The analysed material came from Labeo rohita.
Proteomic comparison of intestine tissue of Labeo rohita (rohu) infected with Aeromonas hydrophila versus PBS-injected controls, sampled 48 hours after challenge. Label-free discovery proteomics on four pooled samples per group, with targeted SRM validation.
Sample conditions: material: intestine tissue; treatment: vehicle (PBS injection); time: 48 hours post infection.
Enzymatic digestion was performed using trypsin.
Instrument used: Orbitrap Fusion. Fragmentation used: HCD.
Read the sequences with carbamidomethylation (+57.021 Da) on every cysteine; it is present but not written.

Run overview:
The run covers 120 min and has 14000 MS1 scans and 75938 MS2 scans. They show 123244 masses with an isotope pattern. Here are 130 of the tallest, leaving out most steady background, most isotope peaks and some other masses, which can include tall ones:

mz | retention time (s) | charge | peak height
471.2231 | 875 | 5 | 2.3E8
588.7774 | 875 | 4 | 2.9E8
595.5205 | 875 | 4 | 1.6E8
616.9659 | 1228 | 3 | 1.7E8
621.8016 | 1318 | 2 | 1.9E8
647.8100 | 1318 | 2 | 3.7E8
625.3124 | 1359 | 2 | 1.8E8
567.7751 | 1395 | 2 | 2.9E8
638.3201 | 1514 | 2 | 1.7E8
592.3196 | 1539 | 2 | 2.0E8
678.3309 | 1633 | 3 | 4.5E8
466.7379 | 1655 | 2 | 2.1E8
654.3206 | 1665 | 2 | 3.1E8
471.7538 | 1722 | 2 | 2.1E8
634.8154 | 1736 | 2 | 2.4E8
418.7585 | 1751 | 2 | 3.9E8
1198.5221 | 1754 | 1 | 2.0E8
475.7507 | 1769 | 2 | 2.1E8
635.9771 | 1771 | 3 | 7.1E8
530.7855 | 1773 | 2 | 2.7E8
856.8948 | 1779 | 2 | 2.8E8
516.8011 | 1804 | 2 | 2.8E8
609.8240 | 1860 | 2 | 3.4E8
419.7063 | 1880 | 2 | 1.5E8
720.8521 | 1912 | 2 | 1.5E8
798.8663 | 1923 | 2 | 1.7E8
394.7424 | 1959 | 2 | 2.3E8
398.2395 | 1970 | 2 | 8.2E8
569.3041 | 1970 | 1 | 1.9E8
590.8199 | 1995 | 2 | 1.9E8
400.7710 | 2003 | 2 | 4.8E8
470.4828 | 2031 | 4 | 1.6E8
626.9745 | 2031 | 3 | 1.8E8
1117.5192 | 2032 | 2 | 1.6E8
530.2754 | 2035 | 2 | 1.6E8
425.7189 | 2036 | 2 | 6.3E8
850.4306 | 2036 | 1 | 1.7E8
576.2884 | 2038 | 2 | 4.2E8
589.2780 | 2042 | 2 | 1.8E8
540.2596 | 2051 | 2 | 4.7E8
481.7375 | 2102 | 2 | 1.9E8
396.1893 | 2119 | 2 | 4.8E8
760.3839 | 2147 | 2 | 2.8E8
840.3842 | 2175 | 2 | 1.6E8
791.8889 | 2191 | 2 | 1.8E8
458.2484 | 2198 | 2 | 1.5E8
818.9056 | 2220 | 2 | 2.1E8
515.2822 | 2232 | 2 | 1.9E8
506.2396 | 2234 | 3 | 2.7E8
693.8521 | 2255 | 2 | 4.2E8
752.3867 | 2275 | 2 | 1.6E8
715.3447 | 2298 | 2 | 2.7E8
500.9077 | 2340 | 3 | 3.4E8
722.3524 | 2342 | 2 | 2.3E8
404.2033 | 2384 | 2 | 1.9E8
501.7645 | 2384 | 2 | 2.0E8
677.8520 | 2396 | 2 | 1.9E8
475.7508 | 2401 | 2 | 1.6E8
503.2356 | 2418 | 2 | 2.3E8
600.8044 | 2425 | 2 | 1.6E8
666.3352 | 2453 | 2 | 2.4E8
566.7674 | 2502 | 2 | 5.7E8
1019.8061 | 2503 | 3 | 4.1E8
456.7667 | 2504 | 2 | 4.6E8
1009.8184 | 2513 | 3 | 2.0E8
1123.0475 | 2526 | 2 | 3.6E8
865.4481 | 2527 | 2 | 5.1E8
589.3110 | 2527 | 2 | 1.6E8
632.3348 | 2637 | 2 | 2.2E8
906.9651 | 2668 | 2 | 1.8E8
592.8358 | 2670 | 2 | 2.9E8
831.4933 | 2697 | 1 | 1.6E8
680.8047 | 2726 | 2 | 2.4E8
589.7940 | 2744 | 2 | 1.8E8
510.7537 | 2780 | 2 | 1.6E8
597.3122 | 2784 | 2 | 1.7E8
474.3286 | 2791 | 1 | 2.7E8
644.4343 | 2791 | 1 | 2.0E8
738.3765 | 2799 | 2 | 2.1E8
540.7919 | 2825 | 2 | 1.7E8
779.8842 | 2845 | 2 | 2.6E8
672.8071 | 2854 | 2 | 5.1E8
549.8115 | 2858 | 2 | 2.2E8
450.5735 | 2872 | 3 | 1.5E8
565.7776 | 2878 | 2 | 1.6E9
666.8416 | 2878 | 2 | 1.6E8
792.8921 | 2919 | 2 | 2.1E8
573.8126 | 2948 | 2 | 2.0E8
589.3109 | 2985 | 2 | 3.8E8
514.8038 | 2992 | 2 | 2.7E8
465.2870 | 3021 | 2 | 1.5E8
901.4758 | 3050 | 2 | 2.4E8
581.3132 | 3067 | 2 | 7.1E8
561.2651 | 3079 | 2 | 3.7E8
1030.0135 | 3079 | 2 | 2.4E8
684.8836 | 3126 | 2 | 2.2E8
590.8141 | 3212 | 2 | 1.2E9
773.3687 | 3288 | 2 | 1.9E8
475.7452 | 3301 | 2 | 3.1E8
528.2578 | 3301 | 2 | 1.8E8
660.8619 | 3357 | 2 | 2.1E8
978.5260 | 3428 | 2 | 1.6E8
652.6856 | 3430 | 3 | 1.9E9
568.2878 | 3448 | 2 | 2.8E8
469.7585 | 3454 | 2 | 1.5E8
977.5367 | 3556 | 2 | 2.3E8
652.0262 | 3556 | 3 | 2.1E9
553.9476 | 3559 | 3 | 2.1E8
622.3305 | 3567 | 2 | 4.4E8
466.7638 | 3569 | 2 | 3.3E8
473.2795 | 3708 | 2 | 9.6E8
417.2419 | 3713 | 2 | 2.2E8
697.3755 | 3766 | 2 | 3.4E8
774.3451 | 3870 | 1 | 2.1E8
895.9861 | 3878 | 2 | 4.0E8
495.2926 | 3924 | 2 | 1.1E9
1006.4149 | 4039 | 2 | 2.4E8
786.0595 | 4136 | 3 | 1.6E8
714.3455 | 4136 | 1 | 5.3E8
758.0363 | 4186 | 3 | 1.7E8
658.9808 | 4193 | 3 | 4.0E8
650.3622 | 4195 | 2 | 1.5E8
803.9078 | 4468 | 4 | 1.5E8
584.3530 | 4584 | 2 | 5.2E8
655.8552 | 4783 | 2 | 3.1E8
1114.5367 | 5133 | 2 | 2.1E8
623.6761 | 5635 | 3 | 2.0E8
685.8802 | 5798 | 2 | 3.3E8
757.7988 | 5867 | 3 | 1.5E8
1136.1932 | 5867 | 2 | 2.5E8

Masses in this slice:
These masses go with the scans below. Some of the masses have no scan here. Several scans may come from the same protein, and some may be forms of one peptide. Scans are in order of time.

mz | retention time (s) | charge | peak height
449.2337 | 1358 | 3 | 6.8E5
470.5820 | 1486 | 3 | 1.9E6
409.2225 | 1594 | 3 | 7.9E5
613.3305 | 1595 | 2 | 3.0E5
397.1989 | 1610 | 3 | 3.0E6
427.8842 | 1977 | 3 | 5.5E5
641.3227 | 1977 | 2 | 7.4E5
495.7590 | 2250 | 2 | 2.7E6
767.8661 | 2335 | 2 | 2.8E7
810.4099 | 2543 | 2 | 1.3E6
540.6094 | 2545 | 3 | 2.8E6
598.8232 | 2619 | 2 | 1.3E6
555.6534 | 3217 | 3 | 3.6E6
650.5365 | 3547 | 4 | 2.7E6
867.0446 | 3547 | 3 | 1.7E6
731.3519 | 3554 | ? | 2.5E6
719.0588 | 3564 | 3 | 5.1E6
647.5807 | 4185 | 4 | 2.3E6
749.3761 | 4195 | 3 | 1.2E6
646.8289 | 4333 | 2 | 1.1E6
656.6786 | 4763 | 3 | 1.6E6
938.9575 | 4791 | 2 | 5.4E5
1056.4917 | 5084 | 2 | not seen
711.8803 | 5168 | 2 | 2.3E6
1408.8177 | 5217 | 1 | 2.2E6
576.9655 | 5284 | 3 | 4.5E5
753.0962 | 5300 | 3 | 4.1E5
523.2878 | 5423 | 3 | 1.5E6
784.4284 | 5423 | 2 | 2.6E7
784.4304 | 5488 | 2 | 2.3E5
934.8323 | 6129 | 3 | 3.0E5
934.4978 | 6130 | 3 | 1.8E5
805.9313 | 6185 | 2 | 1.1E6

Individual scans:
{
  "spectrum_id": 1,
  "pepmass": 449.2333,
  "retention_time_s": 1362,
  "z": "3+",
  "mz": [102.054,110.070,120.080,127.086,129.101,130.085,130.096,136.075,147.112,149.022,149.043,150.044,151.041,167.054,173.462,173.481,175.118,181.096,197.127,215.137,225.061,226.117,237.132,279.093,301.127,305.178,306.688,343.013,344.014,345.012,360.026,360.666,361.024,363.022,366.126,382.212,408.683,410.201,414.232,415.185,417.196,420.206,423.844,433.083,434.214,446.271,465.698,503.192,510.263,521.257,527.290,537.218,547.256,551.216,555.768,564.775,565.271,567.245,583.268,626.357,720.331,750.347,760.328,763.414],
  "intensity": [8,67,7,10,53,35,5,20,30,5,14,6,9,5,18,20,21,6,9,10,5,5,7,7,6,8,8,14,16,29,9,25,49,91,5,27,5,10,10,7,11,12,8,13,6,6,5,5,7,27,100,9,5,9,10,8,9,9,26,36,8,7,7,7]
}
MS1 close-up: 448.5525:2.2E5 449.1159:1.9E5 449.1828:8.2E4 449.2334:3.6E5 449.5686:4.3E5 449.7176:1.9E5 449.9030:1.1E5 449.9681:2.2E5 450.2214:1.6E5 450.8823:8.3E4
Potential peptides:
1. RVVGDVHYDSAK 0.99
Source protein: Glycoprotein hormones alpha chain (ROHU_006171, A0A498MS17)
Fragment ions:
ion	m/z
imm(H)	110.070
b2-17^2	120.080
y1-18	129.101
y1-17	130.085
imm(Y)	136.075
y1	147.112
internal VH	237.132
internal YD	279.093
internal HY	301.127
y3	305.178
y6^2	360.666
internal YDS	366.126
b7^2	382.212
y7^2	410.201
y4	420.206
b5-17	510.263
b9^2	521.257
b5	527.290
b10-18^2	555.768
b10^2	564.775
y5	583.268
b6	626.357
y6	720.331
b7	763.414

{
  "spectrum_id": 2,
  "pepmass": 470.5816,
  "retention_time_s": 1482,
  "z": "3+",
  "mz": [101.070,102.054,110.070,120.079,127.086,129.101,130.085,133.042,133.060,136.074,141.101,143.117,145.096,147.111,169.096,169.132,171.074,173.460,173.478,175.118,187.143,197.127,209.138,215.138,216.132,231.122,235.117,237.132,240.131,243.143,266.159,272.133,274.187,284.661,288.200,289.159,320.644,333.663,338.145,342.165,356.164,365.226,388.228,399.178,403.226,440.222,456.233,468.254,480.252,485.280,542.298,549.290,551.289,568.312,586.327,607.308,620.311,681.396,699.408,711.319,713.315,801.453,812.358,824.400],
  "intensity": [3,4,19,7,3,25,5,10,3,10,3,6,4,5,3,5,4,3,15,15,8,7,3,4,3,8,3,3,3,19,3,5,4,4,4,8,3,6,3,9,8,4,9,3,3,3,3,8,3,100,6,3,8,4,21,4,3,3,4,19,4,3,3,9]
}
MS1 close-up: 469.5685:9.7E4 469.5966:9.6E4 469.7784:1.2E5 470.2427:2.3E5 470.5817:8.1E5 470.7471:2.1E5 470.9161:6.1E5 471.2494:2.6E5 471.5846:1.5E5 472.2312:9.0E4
Potential peptides:
1. KHVDACLTPVNR 0.99
Source protein: Reticulon (ROHU_033035, A0A498LGC7)
Fragment ions:
ion	m/z
imm(H)	110.070
imm(C(cam))	133.042
internal PV-28	169.132
y1	175.118
internal LT-28	187.143
internal PV	197.127
internal HV-28	209.138
internal LT	215.138
internal HV	237.132
y4^2	243.143
b2	266.159
y2-17	272.133
y5-18^2	284.661
y2	289.159
b6^2	356.164
b3	365.226
y3	388.228
y4-17	468.254
b4	480.252
y4	485.280
b5	551.289
y5-18	568.312
y5	586.327
y6-18	681.396
y6	699.408
b6	711.319
b7	824.400

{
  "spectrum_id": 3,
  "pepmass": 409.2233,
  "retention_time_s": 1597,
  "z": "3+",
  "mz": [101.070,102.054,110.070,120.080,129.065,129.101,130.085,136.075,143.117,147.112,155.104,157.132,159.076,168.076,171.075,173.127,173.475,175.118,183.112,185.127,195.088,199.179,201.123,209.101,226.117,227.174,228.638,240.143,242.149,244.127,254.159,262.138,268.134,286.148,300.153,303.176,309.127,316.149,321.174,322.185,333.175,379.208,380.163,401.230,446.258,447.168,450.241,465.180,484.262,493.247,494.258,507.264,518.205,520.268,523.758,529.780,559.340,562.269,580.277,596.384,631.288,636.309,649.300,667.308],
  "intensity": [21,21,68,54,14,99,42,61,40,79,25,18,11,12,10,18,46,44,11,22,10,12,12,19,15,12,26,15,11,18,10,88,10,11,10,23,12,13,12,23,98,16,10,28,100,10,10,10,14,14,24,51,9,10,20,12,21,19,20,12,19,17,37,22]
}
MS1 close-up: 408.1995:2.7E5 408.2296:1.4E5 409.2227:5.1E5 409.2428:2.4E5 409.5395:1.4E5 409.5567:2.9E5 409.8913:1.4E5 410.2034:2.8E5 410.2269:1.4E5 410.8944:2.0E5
Potential peptides:
1. IAHGNSSILADK 0.99
Source protein: Glycoprotein hormones alpha chain (ROHU_006171, A0A498MS17)
Fragment ions:
ion	m/z
imm(H)	110.070
y1-18	129.101
y1-17	130.085
y1	147.112
a2	157.132
internal SI-28	173.127
internal SI-18	183.112
b2	185.127
internal HG	195.088
internal IL-28	199.179
internal SI	201.123
internal AH	209.101
internal IL	227.174
y2-18	244.127
y2	262.138
internal LAD	300.153
internal HGN	309.127
y3-17	316.149
b3	322.185
y3	333.175
b4	379.208
internal AHGN	380.163
y4	446.258
b5	493.247
y5	559.340
b6-18	562.269
b6	580.277
b7-18	649.300
b7	667.308

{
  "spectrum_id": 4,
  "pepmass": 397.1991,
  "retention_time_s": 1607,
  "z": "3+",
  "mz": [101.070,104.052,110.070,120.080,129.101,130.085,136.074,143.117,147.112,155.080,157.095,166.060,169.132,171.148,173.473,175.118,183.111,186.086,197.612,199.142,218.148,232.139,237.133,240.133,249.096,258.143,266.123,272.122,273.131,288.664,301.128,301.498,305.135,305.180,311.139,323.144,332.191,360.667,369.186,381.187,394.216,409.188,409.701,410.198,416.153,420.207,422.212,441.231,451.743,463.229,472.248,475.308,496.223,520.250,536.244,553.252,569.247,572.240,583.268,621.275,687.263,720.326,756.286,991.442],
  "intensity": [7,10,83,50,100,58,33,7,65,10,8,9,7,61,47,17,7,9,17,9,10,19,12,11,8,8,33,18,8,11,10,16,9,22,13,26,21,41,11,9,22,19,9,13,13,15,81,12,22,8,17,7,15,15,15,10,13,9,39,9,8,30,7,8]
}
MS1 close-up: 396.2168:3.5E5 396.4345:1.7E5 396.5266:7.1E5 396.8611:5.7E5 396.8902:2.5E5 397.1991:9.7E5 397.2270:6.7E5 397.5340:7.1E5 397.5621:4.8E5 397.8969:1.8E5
Relative to scan 1, this peptide measures about 156.10 Da lighter. The peaks in common include that scan's y1, y3, y4, y5, y6, y6^2 and y7^2.
Potential peptides:
1. VVGDVHYDSAK 0.99
Source protein: Glycoprotein hormones alpha chain (ROHU_006171, A0A498MS17)
Fragment ions:
ion	m/z
imm(H)	110.070
y1-18	129.101
y1-17	130.085
imm(Y)	136.074
y1	147.112
a2	171.148
b2	199.142
y2	218.148
internal VGD	272.122
y3	305.180
y6^2	360.667
y7^2	410.198
internal HYD	416.153
y4	420.207
y9^2	496.223
y5	583.268
y6	720.326
y9	991.442

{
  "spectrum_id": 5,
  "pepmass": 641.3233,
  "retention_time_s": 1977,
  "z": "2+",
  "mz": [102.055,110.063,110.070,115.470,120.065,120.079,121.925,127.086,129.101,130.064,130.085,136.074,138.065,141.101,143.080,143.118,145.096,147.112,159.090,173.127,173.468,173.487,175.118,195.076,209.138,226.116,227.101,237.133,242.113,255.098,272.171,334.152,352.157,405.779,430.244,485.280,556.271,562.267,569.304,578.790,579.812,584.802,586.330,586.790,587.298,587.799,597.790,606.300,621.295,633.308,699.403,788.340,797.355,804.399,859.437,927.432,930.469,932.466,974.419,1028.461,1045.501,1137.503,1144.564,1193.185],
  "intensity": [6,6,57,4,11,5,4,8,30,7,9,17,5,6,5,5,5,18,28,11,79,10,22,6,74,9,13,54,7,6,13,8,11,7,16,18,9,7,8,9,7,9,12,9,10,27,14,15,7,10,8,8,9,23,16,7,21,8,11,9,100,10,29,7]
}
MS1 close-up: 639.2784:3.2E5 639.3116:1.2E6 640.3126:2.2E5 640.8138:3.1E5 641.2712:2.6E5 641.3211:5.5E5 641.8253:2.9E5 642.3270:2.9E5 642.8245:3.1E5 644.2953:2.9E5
Against scan 2, this peptide measures about 128.09 Da lighter. Recurring here: scan 2's y1, y4, y5 and y6. Moved by the same mass: scan 2's b3 to 237.133 (b2 here), b4 to 352.157 (b3 here).
Potential peptides:
1. HVDACLTPVNR 0.99
Source protein: Reticulon (ROHU_033035, A0A498LGC7)
Fragment ions:
ion	m/z
imm(H)	110.070
y1	175.118
a2	209.138
b2	237.133
b3-18	334.152
b3	352.157
y4	485.280
y5-17	569.304
y5	586.330
y6	699.403
b7	797.355
y7	859.437
y8	930.469
y9-17	1028.461
y9	1045.501
y10	1144.564

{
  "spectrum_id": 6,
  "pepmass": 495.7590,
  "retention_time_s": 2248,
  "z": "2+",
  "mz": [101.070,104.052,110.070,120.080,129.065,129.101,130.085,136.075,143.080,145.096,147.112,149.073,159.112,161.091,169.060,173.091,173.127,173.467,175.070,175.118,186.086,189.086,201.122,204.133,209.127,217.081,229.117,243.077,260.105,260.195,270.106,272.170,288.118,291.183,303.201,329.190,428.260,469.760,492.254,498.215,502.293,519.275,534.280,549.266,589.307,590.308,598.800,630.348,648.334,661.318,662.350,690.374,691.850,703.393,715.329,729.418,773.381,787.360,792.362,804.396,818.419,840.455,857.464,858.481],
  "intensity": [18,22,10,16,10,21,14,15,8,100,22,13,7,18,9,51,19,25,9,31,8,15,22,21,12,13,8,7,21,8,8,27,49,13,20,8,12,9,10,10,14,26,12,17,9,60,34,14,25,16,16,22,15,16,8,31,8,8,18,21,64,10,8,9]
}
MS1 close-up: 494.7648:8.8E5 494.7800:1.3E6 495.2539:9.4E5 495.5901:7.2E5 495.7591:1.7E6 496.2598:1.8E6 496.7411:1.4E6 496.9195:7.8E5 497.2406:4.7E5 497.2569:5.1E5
Potential peptides:
1. TADLASEVGK 0.99
Source protein: Glycoprotein hormones alpha chain (ROHU_006171, A0A498MS17)
Fragment ions:
ion	m/z
y1-18	129.101
y1-17	130.085
a2	145.096
y1	147.112
b2	173.091
y2	204.133
b3-18	270.106
b3	288.118
y3	303.201
y5	519.275
y6	590.308
y7	703.393
y8	818.419

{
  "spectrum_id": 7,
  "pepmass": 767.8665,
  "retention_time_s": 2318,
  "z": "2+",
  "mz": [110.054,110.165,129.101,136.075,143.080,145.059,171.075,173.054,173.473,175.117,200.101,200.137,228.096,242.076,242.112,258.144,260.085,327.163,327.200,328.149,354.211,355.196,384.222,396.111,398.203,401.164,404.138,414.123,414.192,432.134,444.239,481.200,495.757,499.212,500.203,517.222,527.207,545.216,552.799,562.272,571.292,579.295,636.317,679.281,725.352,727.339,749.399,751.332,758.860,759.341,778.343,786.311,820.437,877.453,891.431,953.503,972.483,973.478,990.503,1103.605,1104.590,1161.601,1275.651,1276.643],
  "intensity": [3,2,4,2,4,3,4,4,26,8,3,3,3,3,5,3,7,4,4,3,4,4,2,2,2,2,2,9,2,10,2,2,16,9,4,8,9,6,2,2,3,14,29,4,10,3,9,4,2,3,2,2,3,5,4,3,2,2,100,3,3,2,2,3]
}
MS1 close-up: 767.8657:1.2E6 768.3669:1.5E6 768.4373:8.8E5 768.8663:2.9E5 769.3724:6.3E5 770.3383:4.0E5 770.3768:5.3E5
Potential peptides:
1. [Carbamyl]-TDPSTLTEEEITR 0.35
Source protein: Glycoprotein hormones alpha chain (ROHU_006171, A0A498MS17), if the peptide is right
Fragment ions:
ion	m/z
b1	145.059
y1	175.117
b2-18	242.076
b2	260.085
internal DPST	401.164
y8^2	495.757
a5	517.222
b5-18	527.207
b5	545.216
p-18^2	758.860
b7	759.341
y8-18	972.483
y8-17	973.478
y8	990.503

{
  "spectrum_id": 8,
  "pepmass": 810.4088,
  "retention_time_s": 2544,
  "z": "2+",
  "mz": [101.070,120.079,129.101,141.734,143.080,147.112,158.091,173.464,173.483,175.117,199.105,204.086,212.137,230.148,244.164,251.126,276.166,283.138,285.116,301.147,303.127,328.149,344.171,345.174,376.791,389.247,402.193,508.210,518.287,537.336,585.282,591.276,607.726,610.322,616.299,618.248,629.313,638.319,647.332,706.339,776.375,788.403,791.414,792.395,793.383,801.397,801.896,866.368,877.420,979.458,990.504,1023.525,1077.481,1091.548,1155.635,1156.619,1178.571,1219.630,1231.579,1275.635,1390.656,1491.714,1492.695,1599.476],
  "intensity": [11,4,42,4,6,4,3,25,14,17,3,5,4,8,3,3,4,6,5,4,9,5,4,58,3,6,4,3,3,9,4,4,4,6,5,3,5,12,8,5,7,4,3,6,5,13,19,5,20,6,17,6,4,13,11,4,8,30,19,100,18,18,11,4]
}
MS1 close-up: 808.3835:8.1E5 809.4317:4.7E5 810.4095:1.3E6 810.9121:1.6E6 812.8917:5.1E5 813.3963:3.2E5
Potential peptides:
1. KTDPSTLTEEEITR 0.99
Source protein: Glycoprotein hormones alpha chain (ROHU_006171, A0A498MS17)
Fragment ions:
ion	m/z
y1-17	158.091
y1	175.117
b2-18	212.137
b2	230.148
y2	276.166
b3-17	328.149
b3	345.174
y3	389.247
y4	518.287
y5-18	629.313
y11^2	638.319
y5	647.332
y6	776.375
p-18^2	801.397
p-17^2	801.896
y7	877.420
y8	990.504
y9	1091.548
y10	1178.571
y11	1275.635
y12	1390.656
y13	1491.714

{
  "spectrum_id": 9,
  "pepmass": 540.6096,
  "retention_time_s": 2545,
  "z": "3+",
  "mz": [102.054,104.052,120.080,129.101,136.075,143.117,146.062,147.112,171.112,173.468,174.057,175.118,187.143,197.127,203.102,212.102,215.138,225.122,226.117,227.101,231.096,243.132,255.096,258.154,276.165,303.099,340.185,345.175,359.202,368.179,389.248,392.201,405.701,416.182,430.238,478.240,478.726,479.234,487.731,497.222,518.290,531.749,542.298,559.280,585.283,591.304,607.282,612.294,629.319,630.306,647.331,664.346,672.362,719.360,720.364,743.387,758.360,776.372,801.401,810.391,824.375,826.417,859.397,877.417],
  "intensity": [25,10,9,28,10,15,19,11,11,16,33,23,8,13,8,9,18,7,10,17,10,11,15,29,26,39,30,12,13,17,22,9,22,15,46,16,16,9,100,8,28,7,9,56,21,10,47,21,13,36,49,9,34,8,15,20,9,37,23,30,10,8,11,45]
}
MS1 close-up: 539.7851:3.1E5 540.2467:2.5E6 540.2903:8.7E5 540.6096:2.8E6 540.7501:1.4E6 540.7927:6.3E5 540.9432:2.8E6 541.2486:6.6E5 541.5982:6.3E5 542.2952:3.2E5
Same neutral mass as scan 8, at another charge and at about the same time. Shared peaks include that scan's b3, y1, y2, y3, y4, y5, y6 and y7.
Potential peptides:
1. KTDPSTLTEEEITR 0.99
Source protein: Glycoprotein hormones alpha chain (ROHU_006171, A0A498MS17)
Fragment ions:
ion	m/z
imm(E)	102.054
y1	175.118
y2-18	258.154
y2	276.165
b3	345.175
y3	389.248
b9-18^2	478.240
b9-17^2	478.726
y4	518.290
b11-18^2	607.282
b6-18	612.294
y5-18	629.319
b6	630.306
y5	647.331
b7	743.387
y6-18	758.360
y6	776.372
b8-18	826.417
y7	877.417

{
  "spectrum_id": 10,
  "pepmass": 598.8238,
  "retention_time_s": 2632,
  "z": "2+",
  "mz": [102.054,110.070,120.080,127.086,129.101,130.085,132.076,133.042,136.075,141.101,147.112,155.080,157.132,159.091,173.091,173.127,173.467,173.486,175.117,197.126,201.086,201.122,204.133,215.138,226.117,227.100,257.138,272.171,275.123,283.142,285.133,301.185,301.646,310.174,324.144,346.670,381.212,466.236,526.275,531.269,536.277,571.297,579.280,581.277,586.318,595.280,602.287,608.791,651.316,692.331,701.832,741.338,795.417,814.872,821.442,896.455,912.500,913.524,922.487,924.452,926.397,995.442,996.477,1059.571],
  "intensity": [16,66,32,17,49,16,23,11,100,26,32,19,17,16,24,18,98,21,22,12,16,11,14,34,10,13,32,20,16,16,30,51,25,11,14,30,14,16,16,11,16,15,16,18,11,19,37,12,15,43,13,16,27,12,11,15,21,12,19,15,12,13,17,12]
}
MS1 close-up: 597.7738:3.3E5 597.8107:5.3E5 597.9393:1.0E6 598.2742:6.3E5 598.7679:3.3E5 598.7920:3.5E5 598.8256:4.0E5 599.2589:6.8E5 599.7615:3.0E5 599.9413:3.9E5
Potential peptides:
1. HFLQIQEPGK 0.99
Source protein: Glycoprotein hormones alpha chain (ROHU_006171, A0A498MS17)
Fragment ions:
ion	m/z
imm(E)	102.054
imm(H)	110.070
imm(F)	120.080
y1-18	129.101
y1-17	130.085
y1	147.112
y2	204.133
a2	257.138
b2	285.133
y3	301.185
b4	526.275
b7	896.455
y8	912.500
y9	1059.571

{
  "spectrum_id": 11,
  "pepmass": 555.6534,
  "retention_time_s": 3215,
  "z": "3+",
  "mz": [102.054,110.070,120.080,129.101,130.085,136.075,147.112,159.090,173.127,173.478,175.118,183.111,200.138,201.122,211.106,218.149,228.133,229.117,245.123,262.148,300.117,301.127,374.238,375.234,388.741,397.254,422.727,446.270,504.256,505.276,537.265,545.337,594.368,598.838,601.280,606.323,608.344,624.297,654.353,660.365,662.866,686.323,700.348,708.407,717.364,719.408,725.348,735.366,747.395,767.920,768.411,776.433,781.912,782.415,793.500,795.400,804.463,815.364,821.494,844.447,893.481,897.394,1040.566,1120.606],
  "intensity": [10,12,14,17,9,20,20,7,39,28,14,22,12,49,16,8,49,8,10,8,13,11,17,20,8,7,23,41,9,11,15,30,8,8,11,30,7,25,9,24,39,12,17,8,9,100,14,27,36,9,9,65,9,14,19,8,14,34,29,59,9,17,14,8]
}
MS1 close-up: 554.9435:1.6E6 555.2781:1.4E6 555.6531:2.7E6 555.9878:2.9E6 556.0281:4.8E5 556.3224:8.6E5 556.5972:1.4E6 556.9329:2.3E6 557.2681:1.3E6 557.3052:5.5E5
Potential peptides:
1. LNLQRPVPSDVAISR 0.99
Source protein: Glycoprotein hormones alpha chain (ROHU_006171, A0A498MS17)
Fragment ions:
ion	m/z
internal IS-28	173.127
y1	175.118
internal IS-18	183.111
a2	200.138
internal IS	201.122
b2-17	211.106
b2	228.133
y2-17	245.123
y2	262.148
internal PSD	300.117
y3	375.234
y8^2	422.727
y4	446.270
y5	545.337
y11^2	598.838
b5-17	608.344
y12-17^2	654.353
y6	660.365
y12^2	662.866
y13^2	719.408
y7	747.395
y14-17^2	767.920
y14^2	776.433
a7	793.500
b7-17	804.463
b7	821.494
y8	844.447
y10	1040.566
b10	1120.606
Probable co-eluting peptide: DLEKDVAGDTSGDFAK (3+), giving y1 147.112, y2 218.149, b2 229.117, y5 537.265, b5 601.280, y6 624.297, b6 700.348, y9 897.394

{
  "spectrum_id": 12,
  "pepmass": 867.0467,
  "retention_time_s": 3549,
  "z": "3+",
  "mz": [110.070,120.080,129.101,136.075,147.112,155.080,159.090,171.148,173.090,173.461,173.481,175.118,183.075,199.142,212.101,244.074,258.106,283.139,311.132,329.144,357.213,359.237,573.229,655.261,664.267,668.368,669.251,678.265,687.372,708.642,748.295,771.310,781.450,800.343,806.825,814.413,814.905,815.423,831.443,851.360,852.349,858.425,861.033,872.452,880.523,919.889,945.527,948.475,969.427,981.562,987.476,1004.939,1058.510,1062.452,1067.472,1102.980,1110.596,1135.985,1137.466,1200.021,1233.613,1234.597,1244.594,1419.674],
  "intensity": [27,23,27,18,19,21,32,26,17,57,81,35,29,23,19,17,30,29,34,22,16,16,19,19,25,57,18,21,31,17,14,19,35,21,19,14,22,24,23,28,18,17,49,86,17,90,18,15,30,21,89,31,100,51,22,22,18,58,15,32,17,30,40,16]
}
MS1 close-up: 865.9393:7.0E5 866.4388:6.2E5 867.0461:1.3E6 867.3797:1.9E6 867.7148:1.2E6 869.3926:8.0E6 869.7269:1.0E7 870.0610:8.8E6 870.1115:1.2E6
Potential peptides:
1. EAGAFDAVHCCHWADGGAGAAELAR 0.99
Source protein: Glycoprotein hormones alpha chain (ROHU_006171, A0A498MS17)
Fragment ions:
ion	m/z
imm(H)	110.070
imm(F)	120.080
imm(W)	159.090
a2	173.090
y1	175.118
b2-18	183.075
b3	258.106
b4-18	311.132
b4	329.144
y3	359.237
b6-18	573.229
b12-18^2	669.251
b12^2	678.265
y7	687.372
y23^3	800.343
b14^2	806.825
y9	815.423
y16^2	851.360
p-18^3	861.033
y10	872.452
y17^2	919.889
y18^2	969.427
y11	987.476
y19^2	1004.939
y12	1058.510
y20^2	1062.452
y21^2	1135.985
y23^2	1200.021
y13	1244.594

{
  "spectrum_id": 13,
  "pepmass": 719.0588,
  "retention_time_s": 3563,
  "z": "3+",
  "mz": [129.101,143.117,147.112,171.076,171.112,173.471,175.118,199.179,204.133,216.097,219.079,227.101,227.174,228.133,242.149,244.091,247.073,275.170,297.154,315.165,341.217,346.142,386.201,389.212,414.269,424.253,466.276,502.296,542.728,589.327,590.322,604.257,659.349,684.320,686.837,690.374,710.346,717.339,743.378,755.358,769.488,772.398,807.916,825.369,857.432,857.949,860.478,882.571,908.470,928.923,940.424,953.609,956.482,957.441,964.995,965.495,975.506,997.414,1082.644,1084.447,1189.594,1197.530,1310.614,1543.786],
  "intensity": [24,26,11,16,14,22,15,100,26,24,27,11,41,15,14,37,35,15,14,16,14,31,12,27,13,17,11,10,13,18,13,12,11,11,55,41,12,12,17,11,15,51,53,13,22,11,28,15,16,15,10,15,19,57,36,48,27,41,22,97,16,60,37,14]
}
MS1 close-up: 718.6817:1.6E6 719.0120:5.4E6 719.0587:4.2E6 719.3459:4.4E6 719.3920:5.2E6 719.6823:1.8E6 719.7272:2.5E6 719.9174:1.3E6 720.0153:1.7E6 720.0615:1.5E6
Potential peptides:
1. IINTVAPEKDVDGLTSINAGK 0.99
Source protein: Glycoprotein hormones alpha chain (ROHU_006171, A0A498MS17)
Fragment ions:
ion	m/z
y1-18	129.101
y1	147.112
a2	199.179
y2	204.133
b2	227.174
y3	275.170
internal NTV-18	297.154
internal NTV	315.165
b3	341.217
internal NTVA	386.201
y4	389.212
b4-18	424.253
y5	502.296
y6	589.327
y13^2	659.349
internal PEKDVD	684.320
y7	690.374
y15^2	772.398
y16^2	807.916
y9	860.478
y19-17^2	956.482
y19^2	964.995
y19^2 M+1	965.495
y10	975.506
y12	1189.594
y15	1543.786
Probable co-eluting peptide: AGLGGSSSDILLSGDDEDYKR (3+), giving y1 175.118, b3 242.149, y3 466.276, y5 710.346, y6 825.369, y8 997.414, y9 1084.447, y10 1197.530, y11 1310.614

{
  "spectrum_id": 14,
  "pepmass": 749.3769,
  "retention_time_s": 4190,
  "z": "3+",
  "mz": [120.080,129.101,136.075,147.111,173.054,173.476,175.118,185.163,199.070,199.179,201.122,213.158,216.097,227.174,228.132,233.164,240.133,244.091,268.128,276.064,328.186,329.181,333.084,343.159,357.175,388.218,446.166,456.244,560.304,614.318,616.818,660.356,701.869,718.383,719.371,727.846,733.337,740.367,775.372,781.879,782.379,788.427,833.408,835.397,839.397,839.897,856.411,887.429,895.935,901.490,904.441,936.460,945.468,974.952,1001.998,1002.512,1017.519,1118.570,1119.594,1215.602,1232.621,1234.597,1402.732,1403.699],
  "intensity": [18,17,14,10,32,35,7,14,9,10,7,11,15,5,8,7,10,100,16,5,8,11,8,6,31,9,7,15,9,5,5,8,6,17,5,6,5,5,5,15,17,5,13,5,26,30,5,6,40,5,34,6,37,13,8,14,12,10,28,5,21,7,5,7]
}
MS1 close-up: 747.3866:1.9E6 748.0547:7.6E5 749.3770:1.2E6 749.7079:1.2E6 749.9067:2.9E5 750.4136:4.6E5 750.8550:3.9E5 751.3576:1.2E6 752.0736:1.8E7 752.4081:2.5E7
Potential peptides:
1. DGAIVIDCGINTIADSSRPSGK 0.99
Source protein: Glycoprotein hormones alpha chain (ROHU_006171, A0A498MS17)
Fragment ions:
ion	m/z
y1-18	129.101
y1	147.111
b2	173.054
internal IV-28	185.163
internal IV	213.158
a3	216.097
internal IN	228.132
b3	244.091
internal DC	276.064
internal VID	328.186
a4	329.181
internal DCG	333.084
b4	357.175
y4	388.218
internal IDCG	446.166
b5	456.244
y6-17	614.318
y12^2	616.818
y14^2	701.869
y7	718.383
y15^2	781.879
y15^2 M+1	782.379
y8	833.408
y16^2	839.397
y16^2 M+1	839.897
y9-17	887.429
y17^2	895.935
y9	904.441
y18-18^2	936.460
y18^2	945.468
y19^2	1001.998
y10	1017.519
y11	1118.570
y12-17	1215.602
y12	1232.621
y14	1402.732

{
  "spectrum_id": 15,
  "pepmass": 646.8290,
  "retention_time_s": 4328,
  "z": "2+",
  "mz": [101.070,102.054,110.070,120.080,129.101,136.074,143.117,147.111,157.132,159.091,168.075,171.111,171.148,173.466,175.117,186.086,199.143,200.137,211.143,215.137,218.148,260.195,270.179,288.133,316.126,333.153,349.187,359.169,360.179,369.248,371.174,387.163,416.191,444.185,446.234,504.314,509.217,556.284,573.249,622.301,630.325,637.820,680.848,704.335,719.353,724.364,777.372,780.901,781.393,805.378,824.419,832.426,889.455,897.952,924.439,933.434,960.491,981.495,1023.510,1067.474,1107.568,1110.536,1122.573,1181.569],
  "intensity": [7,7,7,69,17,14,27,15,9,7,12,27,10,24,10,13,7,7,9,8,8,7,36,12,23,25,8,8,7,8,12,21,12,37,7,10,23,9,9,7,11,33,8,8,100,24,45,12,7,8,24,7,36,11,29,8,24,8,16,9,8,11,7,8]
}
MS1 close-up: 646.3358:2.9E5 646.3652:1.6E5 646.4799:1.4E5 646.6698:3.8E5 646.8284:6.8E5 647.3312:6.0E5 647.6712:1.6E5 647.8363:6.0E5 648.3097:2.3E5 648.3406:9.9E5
Potential peptides:
1. QGFAGLPICMAK 0.99
Source protein: Glycoprotein hormones alpha chain (ROHU_006171, A0A498MS17)
Fragment ions:
ion	m/z
a1	101.070
imm(F)	120.080
y1-18	129.101
internal GL-28	143.117
y1	147.111
b2-18	168.075
internal GL	171.111
b2	186.086
y2-18	200.137
internal LP	211.143
y2	218.148
b3-17	316.126
b3	333.153
y3	349.187
y6^2	360.179
internal PIC	371.174
b4-17	387.163
b5-17	444.185
y4	509.217
b6-18	556.284
internal PICMA	573.249
y5	622.301
p-18^2	637.820
y6	719.353
y8	889.455
y9	960.491
y10	1107.568

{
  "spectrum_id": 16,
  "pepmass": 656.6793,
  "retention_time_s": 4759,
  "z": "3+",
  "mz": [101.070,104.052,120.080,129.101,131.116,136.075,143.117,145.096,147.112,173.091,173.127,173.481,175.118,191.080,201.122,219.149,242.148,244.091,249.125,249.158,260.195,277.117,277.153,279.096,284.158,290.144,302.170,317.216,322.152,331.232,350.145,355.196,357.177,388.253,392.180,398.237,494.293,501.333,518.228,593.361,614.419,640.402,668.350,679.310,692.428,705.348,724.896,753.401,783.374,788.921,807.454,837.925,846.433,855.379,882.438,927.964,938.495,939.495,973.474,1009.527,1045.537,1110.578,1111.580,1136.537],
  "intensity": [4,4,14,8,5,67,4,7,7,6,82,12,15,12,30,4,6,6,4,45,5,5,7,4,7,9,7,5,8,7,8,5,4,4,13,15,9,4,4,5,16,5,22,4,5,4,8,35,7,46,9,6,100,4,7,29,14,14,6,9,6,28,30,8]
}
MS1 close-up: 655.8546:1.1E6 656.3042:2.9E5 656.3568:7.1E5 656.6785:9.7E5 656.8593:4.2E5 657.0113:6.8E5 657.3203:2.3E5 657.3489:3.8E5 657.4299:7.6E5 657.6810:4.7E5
Potential peptides:
1. LYDAGISSVFLLNREDR 0.99
Source protein: Collagen alpha-3(VI) chain-like protein (ROHU_018803, A0A498NB91)
Fragment ions:
ion	m/z
imm(F)	120.080
imm(Y)	136.075
y1	175.118
internal AGI	242.148
internal DAG	244.091
a2	249.158
b2	277.153
internal YD	279.096
y2	290.144
internal DAGI	357.177
b3	392.180
y11^2	668.350
y12^2	724.896
y13^2	753.401
y14^2	788.921
y15-17^2	837.925
y15^2	846.433
y16^2	927.964
y8-17	1045.537
Probable co-eluting peptide: TVTAMDVVYALK (2+), giving y1 147.112, b2 201.122, y2 260.195, b3 302.170, y3 331.232, y4 494.293, y5 593.361, y6 692.428, y7 807.454, y8 938.495, y9 1009.527, y10 1110.578

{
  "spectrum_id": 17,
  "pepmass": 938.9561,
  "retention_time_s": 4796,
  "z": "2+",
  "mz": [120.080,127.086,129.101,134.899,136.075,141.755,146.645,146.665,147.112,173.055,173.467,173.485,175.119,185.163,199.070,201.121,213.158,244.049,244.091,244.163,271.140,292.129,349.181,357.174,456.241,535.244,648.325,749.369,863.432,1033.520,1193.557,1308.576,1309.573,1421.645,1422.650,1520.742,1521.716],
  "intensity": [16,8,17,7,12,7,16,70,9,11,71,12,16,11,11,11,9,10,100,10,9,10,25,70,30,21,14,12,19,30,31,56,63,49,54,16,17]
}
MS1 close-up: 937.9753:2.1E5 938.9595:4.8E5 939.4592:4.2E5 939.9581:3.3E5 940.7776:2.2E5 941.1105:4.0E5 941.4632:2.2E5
Relative to scan 14, the neutral mass is about 369.21 Da lighter. Shared peaks include that scan's b2, b3, b4 and b5. Shifted by that mass: that scan's y7 to 349.181 (y3 here), y11 to 749.369 (y7 here), y14 to 1033.520 (y10 here).
Potential peptides:
1. DGAIVIDCGINTIADSSR 0.99
Source protein: Glycoprotein hormones alpha chain (ROHU_006171, A0A498MS17)
Fragment ions:
ion	m/z
b2	173.055
y1	175.119
internal IV-28	185.163
internal IV	213.158
b3	244.091
y3	349.181
b4	357.174
b5	456.241
y5	535.244
y6	648.325
y7	749.369
y10	1033.520
y11	1193.557
y12	1308.576
y12 M+1	1309.573
y13	1421.645
y13 M+1	1422.650
y14	1520.742

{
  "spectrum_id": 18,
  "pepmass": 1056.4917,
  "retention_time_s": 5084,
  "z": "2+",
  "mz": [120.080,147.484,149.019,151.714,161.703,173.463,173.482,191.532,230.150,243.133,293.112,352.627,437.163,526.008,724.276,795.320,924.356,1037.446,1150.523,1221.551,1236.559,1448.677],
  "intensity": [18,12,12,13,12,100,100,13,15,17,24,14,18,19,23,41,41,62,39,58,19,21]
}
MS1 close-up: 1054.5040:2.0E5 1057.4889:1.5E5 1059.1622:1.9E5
Potential peptides:
1. EYIEENLALLEAGCSNMR 0.90
Source protein: Glycoprotein hormones alpha chain (ROHU_006171, A0A498MS17)
Fragment ions:
ion	m/z
internal IE	243.133
b2	293.112
y6	724.276
y7	795.320
y8	924.356
y9	1037.446
y10	1150.523
y11	1221.551
y13	1448.677

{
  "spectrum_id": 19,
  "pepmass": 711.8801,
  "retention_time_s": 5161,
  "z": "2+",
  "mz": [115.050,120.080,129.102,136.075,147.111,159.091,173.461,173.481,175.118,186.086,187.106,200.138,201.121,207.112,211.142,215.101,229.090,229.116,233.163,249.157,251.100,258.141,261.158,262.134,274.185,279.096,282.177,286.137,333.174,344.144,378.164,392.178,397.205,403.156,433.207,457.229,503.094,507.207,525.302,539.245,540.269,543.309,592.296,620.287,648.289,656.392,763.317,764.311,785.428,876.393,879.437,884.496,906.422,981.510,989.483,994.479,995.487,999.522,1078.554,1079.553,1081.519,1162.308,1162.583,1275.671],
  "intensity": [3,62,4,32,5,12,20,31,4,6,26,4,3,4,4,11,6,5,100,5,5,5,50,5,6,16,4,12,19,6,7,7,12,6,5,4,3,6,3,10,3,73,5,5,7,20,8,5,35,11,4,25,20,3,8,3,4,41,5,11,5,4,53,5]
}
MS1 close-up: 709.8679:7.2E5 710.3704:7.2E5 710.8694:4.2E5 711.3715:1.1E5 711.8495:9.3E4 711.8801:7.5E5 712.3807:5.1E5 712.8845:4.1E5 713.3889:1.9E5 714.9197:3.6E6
Potential peptides:
1. FLYDVELPIADK 0.99
Source protein: Glycoprotein hormones alpha chain (ROHU_006171, A0A498MS17)
Fragment ions:
ion	m/z
imm(F)	120.080
y1-18	129.102
imm(Y)	136.075
y1	147.111
internal VE-28	201.121
internal LP	211.142
internal VE	229.116
a2	233.163
internal YD-28	251.100
b2	261.158
y2	262.134
internal YD	279.096
internal PIA	282.177
y3	333.174
internal DVE	344.144
internal YDV	378.164
internal LYD	392.178
internal PIAD	397.205
internal YDVE	507.207
y5-18	525.302
b4	539.245
y5	543.309
y6	656.392
y7	785.428
y8	884.496
y9-18	981.510
y9	999.522
y10	1162.583
y11	1275.671
Probable co-eluting peptide: DVAFLIDGSDDVR (2+), giving y1 175.118, b2 215.101, y2 274.185, b3 286.137, b4 433.207, y6 648.289, y7 763.317, y8 876.393, y9 989.483

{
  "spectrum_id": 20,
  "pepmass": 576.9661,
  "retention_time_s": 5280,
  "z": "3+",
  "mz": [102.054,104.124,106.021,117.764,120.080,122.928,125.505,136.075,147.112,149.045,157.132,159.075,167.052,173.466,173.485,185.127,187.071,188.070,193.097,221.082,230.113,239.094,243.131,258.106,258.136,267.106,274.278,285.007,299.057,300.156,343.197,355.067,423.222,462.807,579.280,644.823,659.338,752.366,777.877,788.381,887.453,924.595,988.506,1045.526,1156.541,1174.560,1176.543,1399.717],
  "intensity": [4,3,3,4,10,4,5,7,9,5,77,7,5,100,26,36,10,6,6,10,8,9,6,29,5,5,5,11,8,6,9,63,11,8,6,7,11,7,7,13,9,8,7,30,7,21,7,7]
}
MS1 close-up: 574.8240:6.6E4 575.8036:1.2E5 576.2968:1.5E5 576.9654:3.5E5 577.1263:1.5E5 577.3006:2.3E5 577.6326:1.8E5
Potential peptides:
1. ALADALEGTVEHVFEK 0.99
Source protein: Collagen alpha-3(VI) chain-like protein (ROHU_018803, A0A498NB91)
Fragment ions:
ion	m/z
imm(E)	102.054
imm(F)	120.080
y1	147.112
a2	157.132
b2	185.127
internal ADA	258.106
y3	423.222
y10-17^2	579.280
b13-18^2	644.823
y5	659.338
y6	788.381
y7	887.453
y8	988.506
y9	1045.526
y10-18	1156.541
y10	1174.560

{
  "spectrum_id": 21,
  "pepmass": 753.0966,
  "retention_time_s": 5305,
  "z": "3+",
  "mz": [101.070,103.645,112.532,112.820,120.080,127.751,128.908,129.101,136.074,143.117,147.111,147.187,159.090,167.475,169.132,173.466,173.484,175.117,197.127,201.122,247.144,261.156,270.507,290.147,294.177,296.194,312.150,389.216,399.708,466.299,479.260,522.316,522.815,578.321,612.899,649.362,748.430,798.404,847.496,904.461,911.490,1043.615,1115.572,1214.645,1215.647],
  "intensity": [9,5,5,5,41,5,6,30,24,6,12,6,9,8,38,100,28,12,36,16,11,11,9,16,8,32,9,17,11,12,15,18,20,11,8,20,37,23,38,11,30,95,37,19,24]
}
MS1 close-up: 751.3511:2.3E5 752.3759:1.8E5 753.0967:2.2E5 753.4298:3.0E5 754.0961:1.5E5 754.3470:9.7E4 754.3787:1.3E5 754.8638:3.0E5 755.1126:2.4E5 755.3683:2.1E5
Potential peptides:
1. KQVENAQLFGVPVVVAVNAFK 0.99
Source protein: Glycoprotein hormones alpha chain (ROHU_006171, A0A498MS17)
Fragment ions:
ion	m/z
imm(Q)	101.070
b2-18^2	120.080
y1-18	129.101
y1	147.111
internal VP-28	169.132
internal VP	197.127
internal LF	261.156
y2	294.177
internal VPV	296.194
internal QLF	389.216
b7^2	399.708
internal PVVVA	466.299
y4	479.260
y10^2	522.316
y10^2 M+1	522.815
y5	578.321
y6	649.362
y7	748.430
b7	798.404
y8	847.496
b8	911.490
y10	1043.615
b10	1115.572
b11	1214.645
b11 M+1	1215.647

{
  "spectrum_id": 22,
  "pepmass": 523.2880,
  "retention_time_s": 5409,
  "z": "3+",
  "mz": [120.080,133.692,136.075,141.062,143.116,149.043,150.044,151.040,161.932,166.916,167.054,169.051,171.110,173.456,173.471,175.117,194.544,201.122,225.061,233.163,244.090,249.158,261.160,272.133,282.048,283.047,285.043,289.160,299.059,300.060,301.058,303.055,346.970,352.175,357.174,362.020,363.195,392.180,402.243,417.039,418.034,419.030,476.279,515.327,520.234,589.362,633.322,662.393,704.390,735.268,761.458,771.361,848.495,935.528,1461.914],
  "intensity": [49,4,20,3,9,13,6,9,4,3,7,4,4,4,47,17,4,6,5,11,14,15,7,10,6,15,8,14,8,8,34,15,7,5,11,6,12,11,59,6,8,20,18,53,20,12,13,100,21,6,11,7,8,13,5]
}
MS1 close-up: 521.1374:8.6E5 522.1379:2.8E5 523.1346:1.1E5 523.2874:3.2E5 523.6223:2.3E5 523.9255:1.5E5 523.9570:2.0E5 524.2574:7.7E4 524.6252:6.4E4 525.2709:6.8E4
Potential peptides:
1. LYDAGISSVFLLNR 0.99
Source protein: Collagen alpha-3(VI) chain-like protein (ROHU_018803, A0A498NB91)
Fragment ions:
ion	m/z
imm(F)	120.080
imm(Y)	136.075
internal GI-28	143.116
internal GI	171.110
y1	175.117
internal IS	201.122
internal FL-28	233.163
internal DAG	244.090
a2	249.158
internal FL	261.160
y2-17	272.133
y2	289.160
internal DAGI	357.174
b3	392.180
y3	402.243
y4	515.327
b5	520.234
b6	633.322
y5	662.393
y6	761.458
y7	848.495
y8	935.528

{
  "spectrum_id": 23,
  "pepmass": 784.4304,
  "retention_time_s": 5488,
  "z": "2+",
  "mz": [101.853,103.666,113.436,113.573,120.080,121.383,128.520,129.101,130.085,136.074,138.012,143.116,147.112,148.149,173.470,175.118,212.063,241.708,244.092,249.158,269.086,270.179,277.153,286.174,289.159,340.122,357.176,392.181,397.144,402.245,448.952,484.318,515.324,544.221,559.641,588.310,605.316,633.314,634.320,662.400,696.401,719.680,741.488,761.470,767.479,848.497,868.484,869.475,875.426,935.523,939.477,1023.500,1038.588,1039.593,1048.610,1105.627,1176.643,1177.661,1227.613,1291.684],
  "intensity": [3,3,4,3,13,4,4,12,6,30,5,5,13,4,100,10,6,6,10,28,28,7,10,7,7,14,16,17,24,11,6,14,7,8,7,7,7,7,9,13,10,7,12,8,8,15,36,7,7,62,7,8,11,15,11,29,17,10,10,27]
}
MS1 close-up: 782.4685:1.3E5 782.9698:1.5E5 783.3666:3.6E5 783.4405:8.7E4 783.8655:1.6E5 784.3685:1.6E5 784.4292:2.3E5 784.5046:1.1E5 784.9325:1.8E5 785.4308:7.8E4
The same neutral mass as scan 22, at another charge. The peaks in common include that scan's y1, y2, y3, y4, y5, y6, y7 and y8.
Potential peptides:
1. LYDAGISSVFLLNR 0.99
Source protein: Collagen alpha-3(VI) chain-like protein (ROHU_018803, A0A498NB91)
Fragment ions:
ion	m/z
imm(F)	120.080
imm(Y)	136.074
y1	175.118
internal DAG	244.092
a2	249.158
b2	277.153
y2	289.159
internal DAGI	357.176
b3	392.181
y3	402.245
y4	515.324
b6	633.314
y5	662.400
y6	761.470
y7	848.497
y8	935.523
y9	1048.610
y10	1105.627
y11	1176.643
y12	1291.684

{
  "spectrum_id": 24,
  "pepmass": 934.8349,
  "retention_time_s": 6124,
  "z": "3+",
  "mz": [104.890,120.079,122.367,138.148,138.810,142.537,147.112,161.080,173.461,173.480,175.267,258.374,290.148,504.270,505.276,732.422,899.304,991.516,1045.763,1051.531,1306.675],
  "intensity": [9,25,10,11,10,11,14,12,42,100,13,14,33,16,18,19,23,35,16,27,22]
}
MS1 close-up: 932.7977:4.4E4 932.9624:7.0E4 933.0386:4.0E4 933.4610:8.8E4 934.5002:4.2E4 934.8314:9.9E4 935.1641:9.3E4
Potential peptides:
1. AAFITPVPGGVGPMTVAMLMQNTVLSAK picked at isotope +1 0.60
Source protein: Glycoprotein hormones alpha chain (ROHU_006171, A0A498MS17), if the peptide is right
Fragment ions:
ion	m/z
imm(F)	120.079
y1	147.112
b3	290.148
y7	732.422
y9	991.516
y21^2	1051.531
y12	1306.675

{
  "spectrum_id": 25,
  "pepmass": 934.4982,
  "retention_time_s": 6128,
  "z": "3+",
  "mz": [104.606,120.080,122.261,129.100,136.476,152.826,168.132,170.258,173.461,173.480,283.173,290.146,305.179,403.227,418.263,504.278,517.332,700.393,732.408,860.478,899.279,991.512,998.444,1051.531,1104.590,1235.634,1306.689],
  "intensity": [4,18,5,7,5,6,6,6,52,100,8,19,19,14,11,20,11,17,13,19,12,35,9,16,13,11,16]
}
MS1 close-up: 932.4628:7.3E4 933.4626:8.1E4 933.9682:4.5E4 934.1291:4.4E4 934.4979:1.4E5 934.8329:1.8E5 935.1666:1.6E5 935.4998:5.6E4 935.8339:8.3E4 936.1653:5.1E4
Potential peptides:
1. AAFITPVPGGVGPMTVAMLMQNTVLSAK 0.90
Source protein: Glycoprotein hormones alpha chain (ROHU_006171, A0A498MS17)
Fragment ions:
ion	m/z
imm(F)	120.080
y1-18	129.100
b3	290.146
y3	305.179
b4	403.227
y4	418.263
b5	504.278
y5	517.332
b7	700.393
y7	732.408
y8	860.478
y9	991.512
y21^2	1051.531
y10	1104.590
y11	1235.634
y12	1306.689

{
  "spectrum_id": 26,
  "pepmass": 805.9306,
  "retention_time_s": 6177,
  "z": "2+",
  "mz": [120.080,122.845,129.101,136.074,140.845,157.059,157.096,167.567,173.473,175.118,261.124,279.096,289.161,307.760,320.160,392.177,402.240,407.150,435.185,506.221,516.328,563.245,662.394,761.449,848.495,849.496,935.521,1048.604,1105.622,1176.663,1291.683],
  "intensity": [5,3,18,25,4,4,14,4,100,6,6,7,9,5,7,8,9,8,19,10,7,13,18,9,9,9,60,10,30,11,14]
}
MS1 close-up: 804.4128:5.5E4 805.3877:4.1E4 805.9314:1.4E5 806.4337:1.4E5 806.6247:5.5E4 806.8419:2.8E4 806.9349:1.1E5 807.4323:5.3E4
Relative to scan 23, the neutral mass is about 43.00 Da heavier. Recurring here: scan 23's y3, y5, y7, y8, y9, y10, y11 and y12. Moved by the same mass: that scan's b2 to 320.160, b3 to 435.185.
Potential peptides:
1. [Carbamyl]-LYDAGISSVFLLNR 0.90
Source protein: Collagen alpha-3(VI) chain-like protein (ROHU_018803, A0A498NB91)
Fragment ions:
ion	m/z
imm(F)	120.080
a1	129.101
imm(Y)	136.074
b1	157.096
y1	175.118
internal YD	279.096
y2	289.161
b2	320.160
y3	402.240
internal YDAG	407.150
b3	435.185
b4	506.221
b5	563.245
y5	662.394
y6	761.449
y7	848.495
y7 M+1	849.496
y8	935.521
y9	1048.604
y10	1105.622
y11	1176.663
y12	1291.683

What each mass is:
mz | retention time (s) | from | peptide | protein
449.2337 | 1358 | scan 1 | RVVGDVHYDSAK | Glycoprotein hormones alpha chain (A0A498MS17)
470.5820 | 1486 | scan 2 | KHVDACLTPVNR | Reticulon (A0A498LGC7)
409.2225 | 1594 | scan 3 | IAHGNSSILADK | Glycoprotein hormones alpha chain (A0A498MS17)
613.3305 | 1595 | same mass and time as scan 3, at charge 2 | IAHGNSSILADK | Glycoprotein hormones alpha chain (A0A498MS17)
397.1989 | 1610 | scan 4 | VVGDVHYDSAK | Glycoprotein hormones alpha chain (A0A498MS17)
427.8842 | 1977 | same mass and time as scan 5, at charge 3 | HVDACLTPVNR | Reticulon (A0A498LGC7)
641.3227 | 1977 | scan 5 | HVDACLTPVNR | Reticulon (A0A498LGC7)
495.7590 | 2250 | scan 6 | TADLASEVGK | Glycoprotein hormones alpha chain (A0A498MS17)
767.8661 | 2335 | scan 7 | [Carbamyl]-TDPSTLTEEEITR (only a guess) | Glycoprotein hormones alpha chain (A0A498MS17), if the peptide is right
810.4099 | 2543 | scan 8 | KTDPSTLTEEEITR | Glycoprotein hormones alpha chain (A0A498MS17)
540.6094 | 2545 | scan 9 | KTDPSTLTEEEITR | Glycoprotein hormones alpha chain (A0A498MS17)
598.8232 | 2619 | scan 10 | HFLQIQEPGK | Glycoprotein hormones alpha chain (A0A498MS17)
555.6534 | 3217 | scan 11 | LNLQRPVPSDVAISR | Glycoprotein hormones alpha chain (A0A498MS17)
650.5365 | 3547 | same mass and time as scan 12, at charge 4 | EAGAFDAVHCCHWADGGAGAAELAR | Glycoprotein hormones alpha chain (A0A498MS17)
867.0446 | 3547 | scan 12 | EAGAFDAVHCCHWADGGAGAAELAR | Glycoprotein hormones alpha chain (A0A498MS17)
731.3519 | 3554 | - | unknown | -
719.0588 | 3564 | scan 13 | IINTVAPEKDVDGLTSINAGK | Glycoprotein hormones alpha chain (A0A498MS17)
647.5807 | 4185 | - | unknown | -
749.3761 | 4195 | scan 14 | DGAIVIDCGINTIADSSRPSGK | Glycoprotein hormones alpha chain (A0A498MS17)
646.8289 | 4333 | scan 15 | QGFAGLPICMAK | Glycoprotein hormones alpha chain (A0A498MS17)
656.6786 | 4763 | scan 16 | LYDAGISSVFLLNREDR | Collagen alpha-3(VI) chain-like protein (A0A498NB91)
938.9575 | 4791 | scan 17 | DGAIVIDCGINTIADSSR | Glycoprotein hormones alpha chain (A0A498MS17)
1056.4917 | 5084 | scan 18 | EYIEENLALLEAGCSNMR | Glycoprotein hormones alpha chain (A0A498MS17)
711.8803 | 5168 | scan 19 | FLYDVELPIADK | Glycoprotein hormones alpha chain (A0A498MS17)
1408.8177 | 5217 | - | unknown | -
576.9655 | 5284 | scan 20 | ALADALEGTVEHVFEK | Collagen alpha-3(VI) chain-like protein (A0A498NB91)
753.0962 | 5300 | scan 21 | KQVENAQLFGVPVVVAVNAFK | Glycoprotein hormones alpha chain (A0A498MS17)
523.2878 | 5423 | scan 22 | LYDAGISSVFLLNR | Collagen alpha-3(VI) chain-like protein (A0A498NB91)
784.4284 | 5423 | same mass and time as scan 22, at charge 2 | LYDAGISSVFLLNR | Collagen alpha-3(VI) chain-like protein (A0A498NB91)
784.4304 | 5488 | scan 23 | LYDAGISSVFLLNR | Collagen alpha-3(VI) chain-like protein (A0A498NB91)
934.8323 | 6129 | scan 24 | AAFITPVPGGVGPMTVAMLMQNTVLSAK picked at isotope +1 (uncertain) | Glycoprotein hormones alpha chain (A0A498MS17), if the peptide is right
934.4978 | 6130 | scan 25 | AAFITPVPGGVGPMTVAMLMQNTVLSAK | Glycoprotein hormones alpha chain (A0A498MS17)
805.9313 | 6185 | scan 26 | [Carbamyl]-LYDAGISSVFLLNR | Collagen alpha-3(VI) chain-like protein (A0A498NB91)

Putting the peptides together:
- Scans 1, 3, 4, 6, 8, 9, 10, 11, 12, 13, 14, 15, 17, 18, 19, 21 and 25: 16 peptides of Glycoprotein hormones alpha chain (ROHU_006171, A0A498MS17). These scans cover residues 342-362, 427-436, 457-490, 493-530, 538-552, 707-720, 798-809, 878-916, 932-956, 970-981 and 1011-1022 of its 1554 residues. Scans 7 and 24 may belong here too.
- Scans 2 and 5: 2 peptides of Reticulon (ROHU_033035, A0A498LGC7). These scans cover residues 1064-1075 of its 1168 residues.
- Scans 16, 20, 22, 23 and 26: 3 peptides of Collagen alpha-3(VI) chain-like protein (ROHU_018803, A0A498NB91). These scans cover residues 4305-4321 and 4487-4502 of its 4941 residues.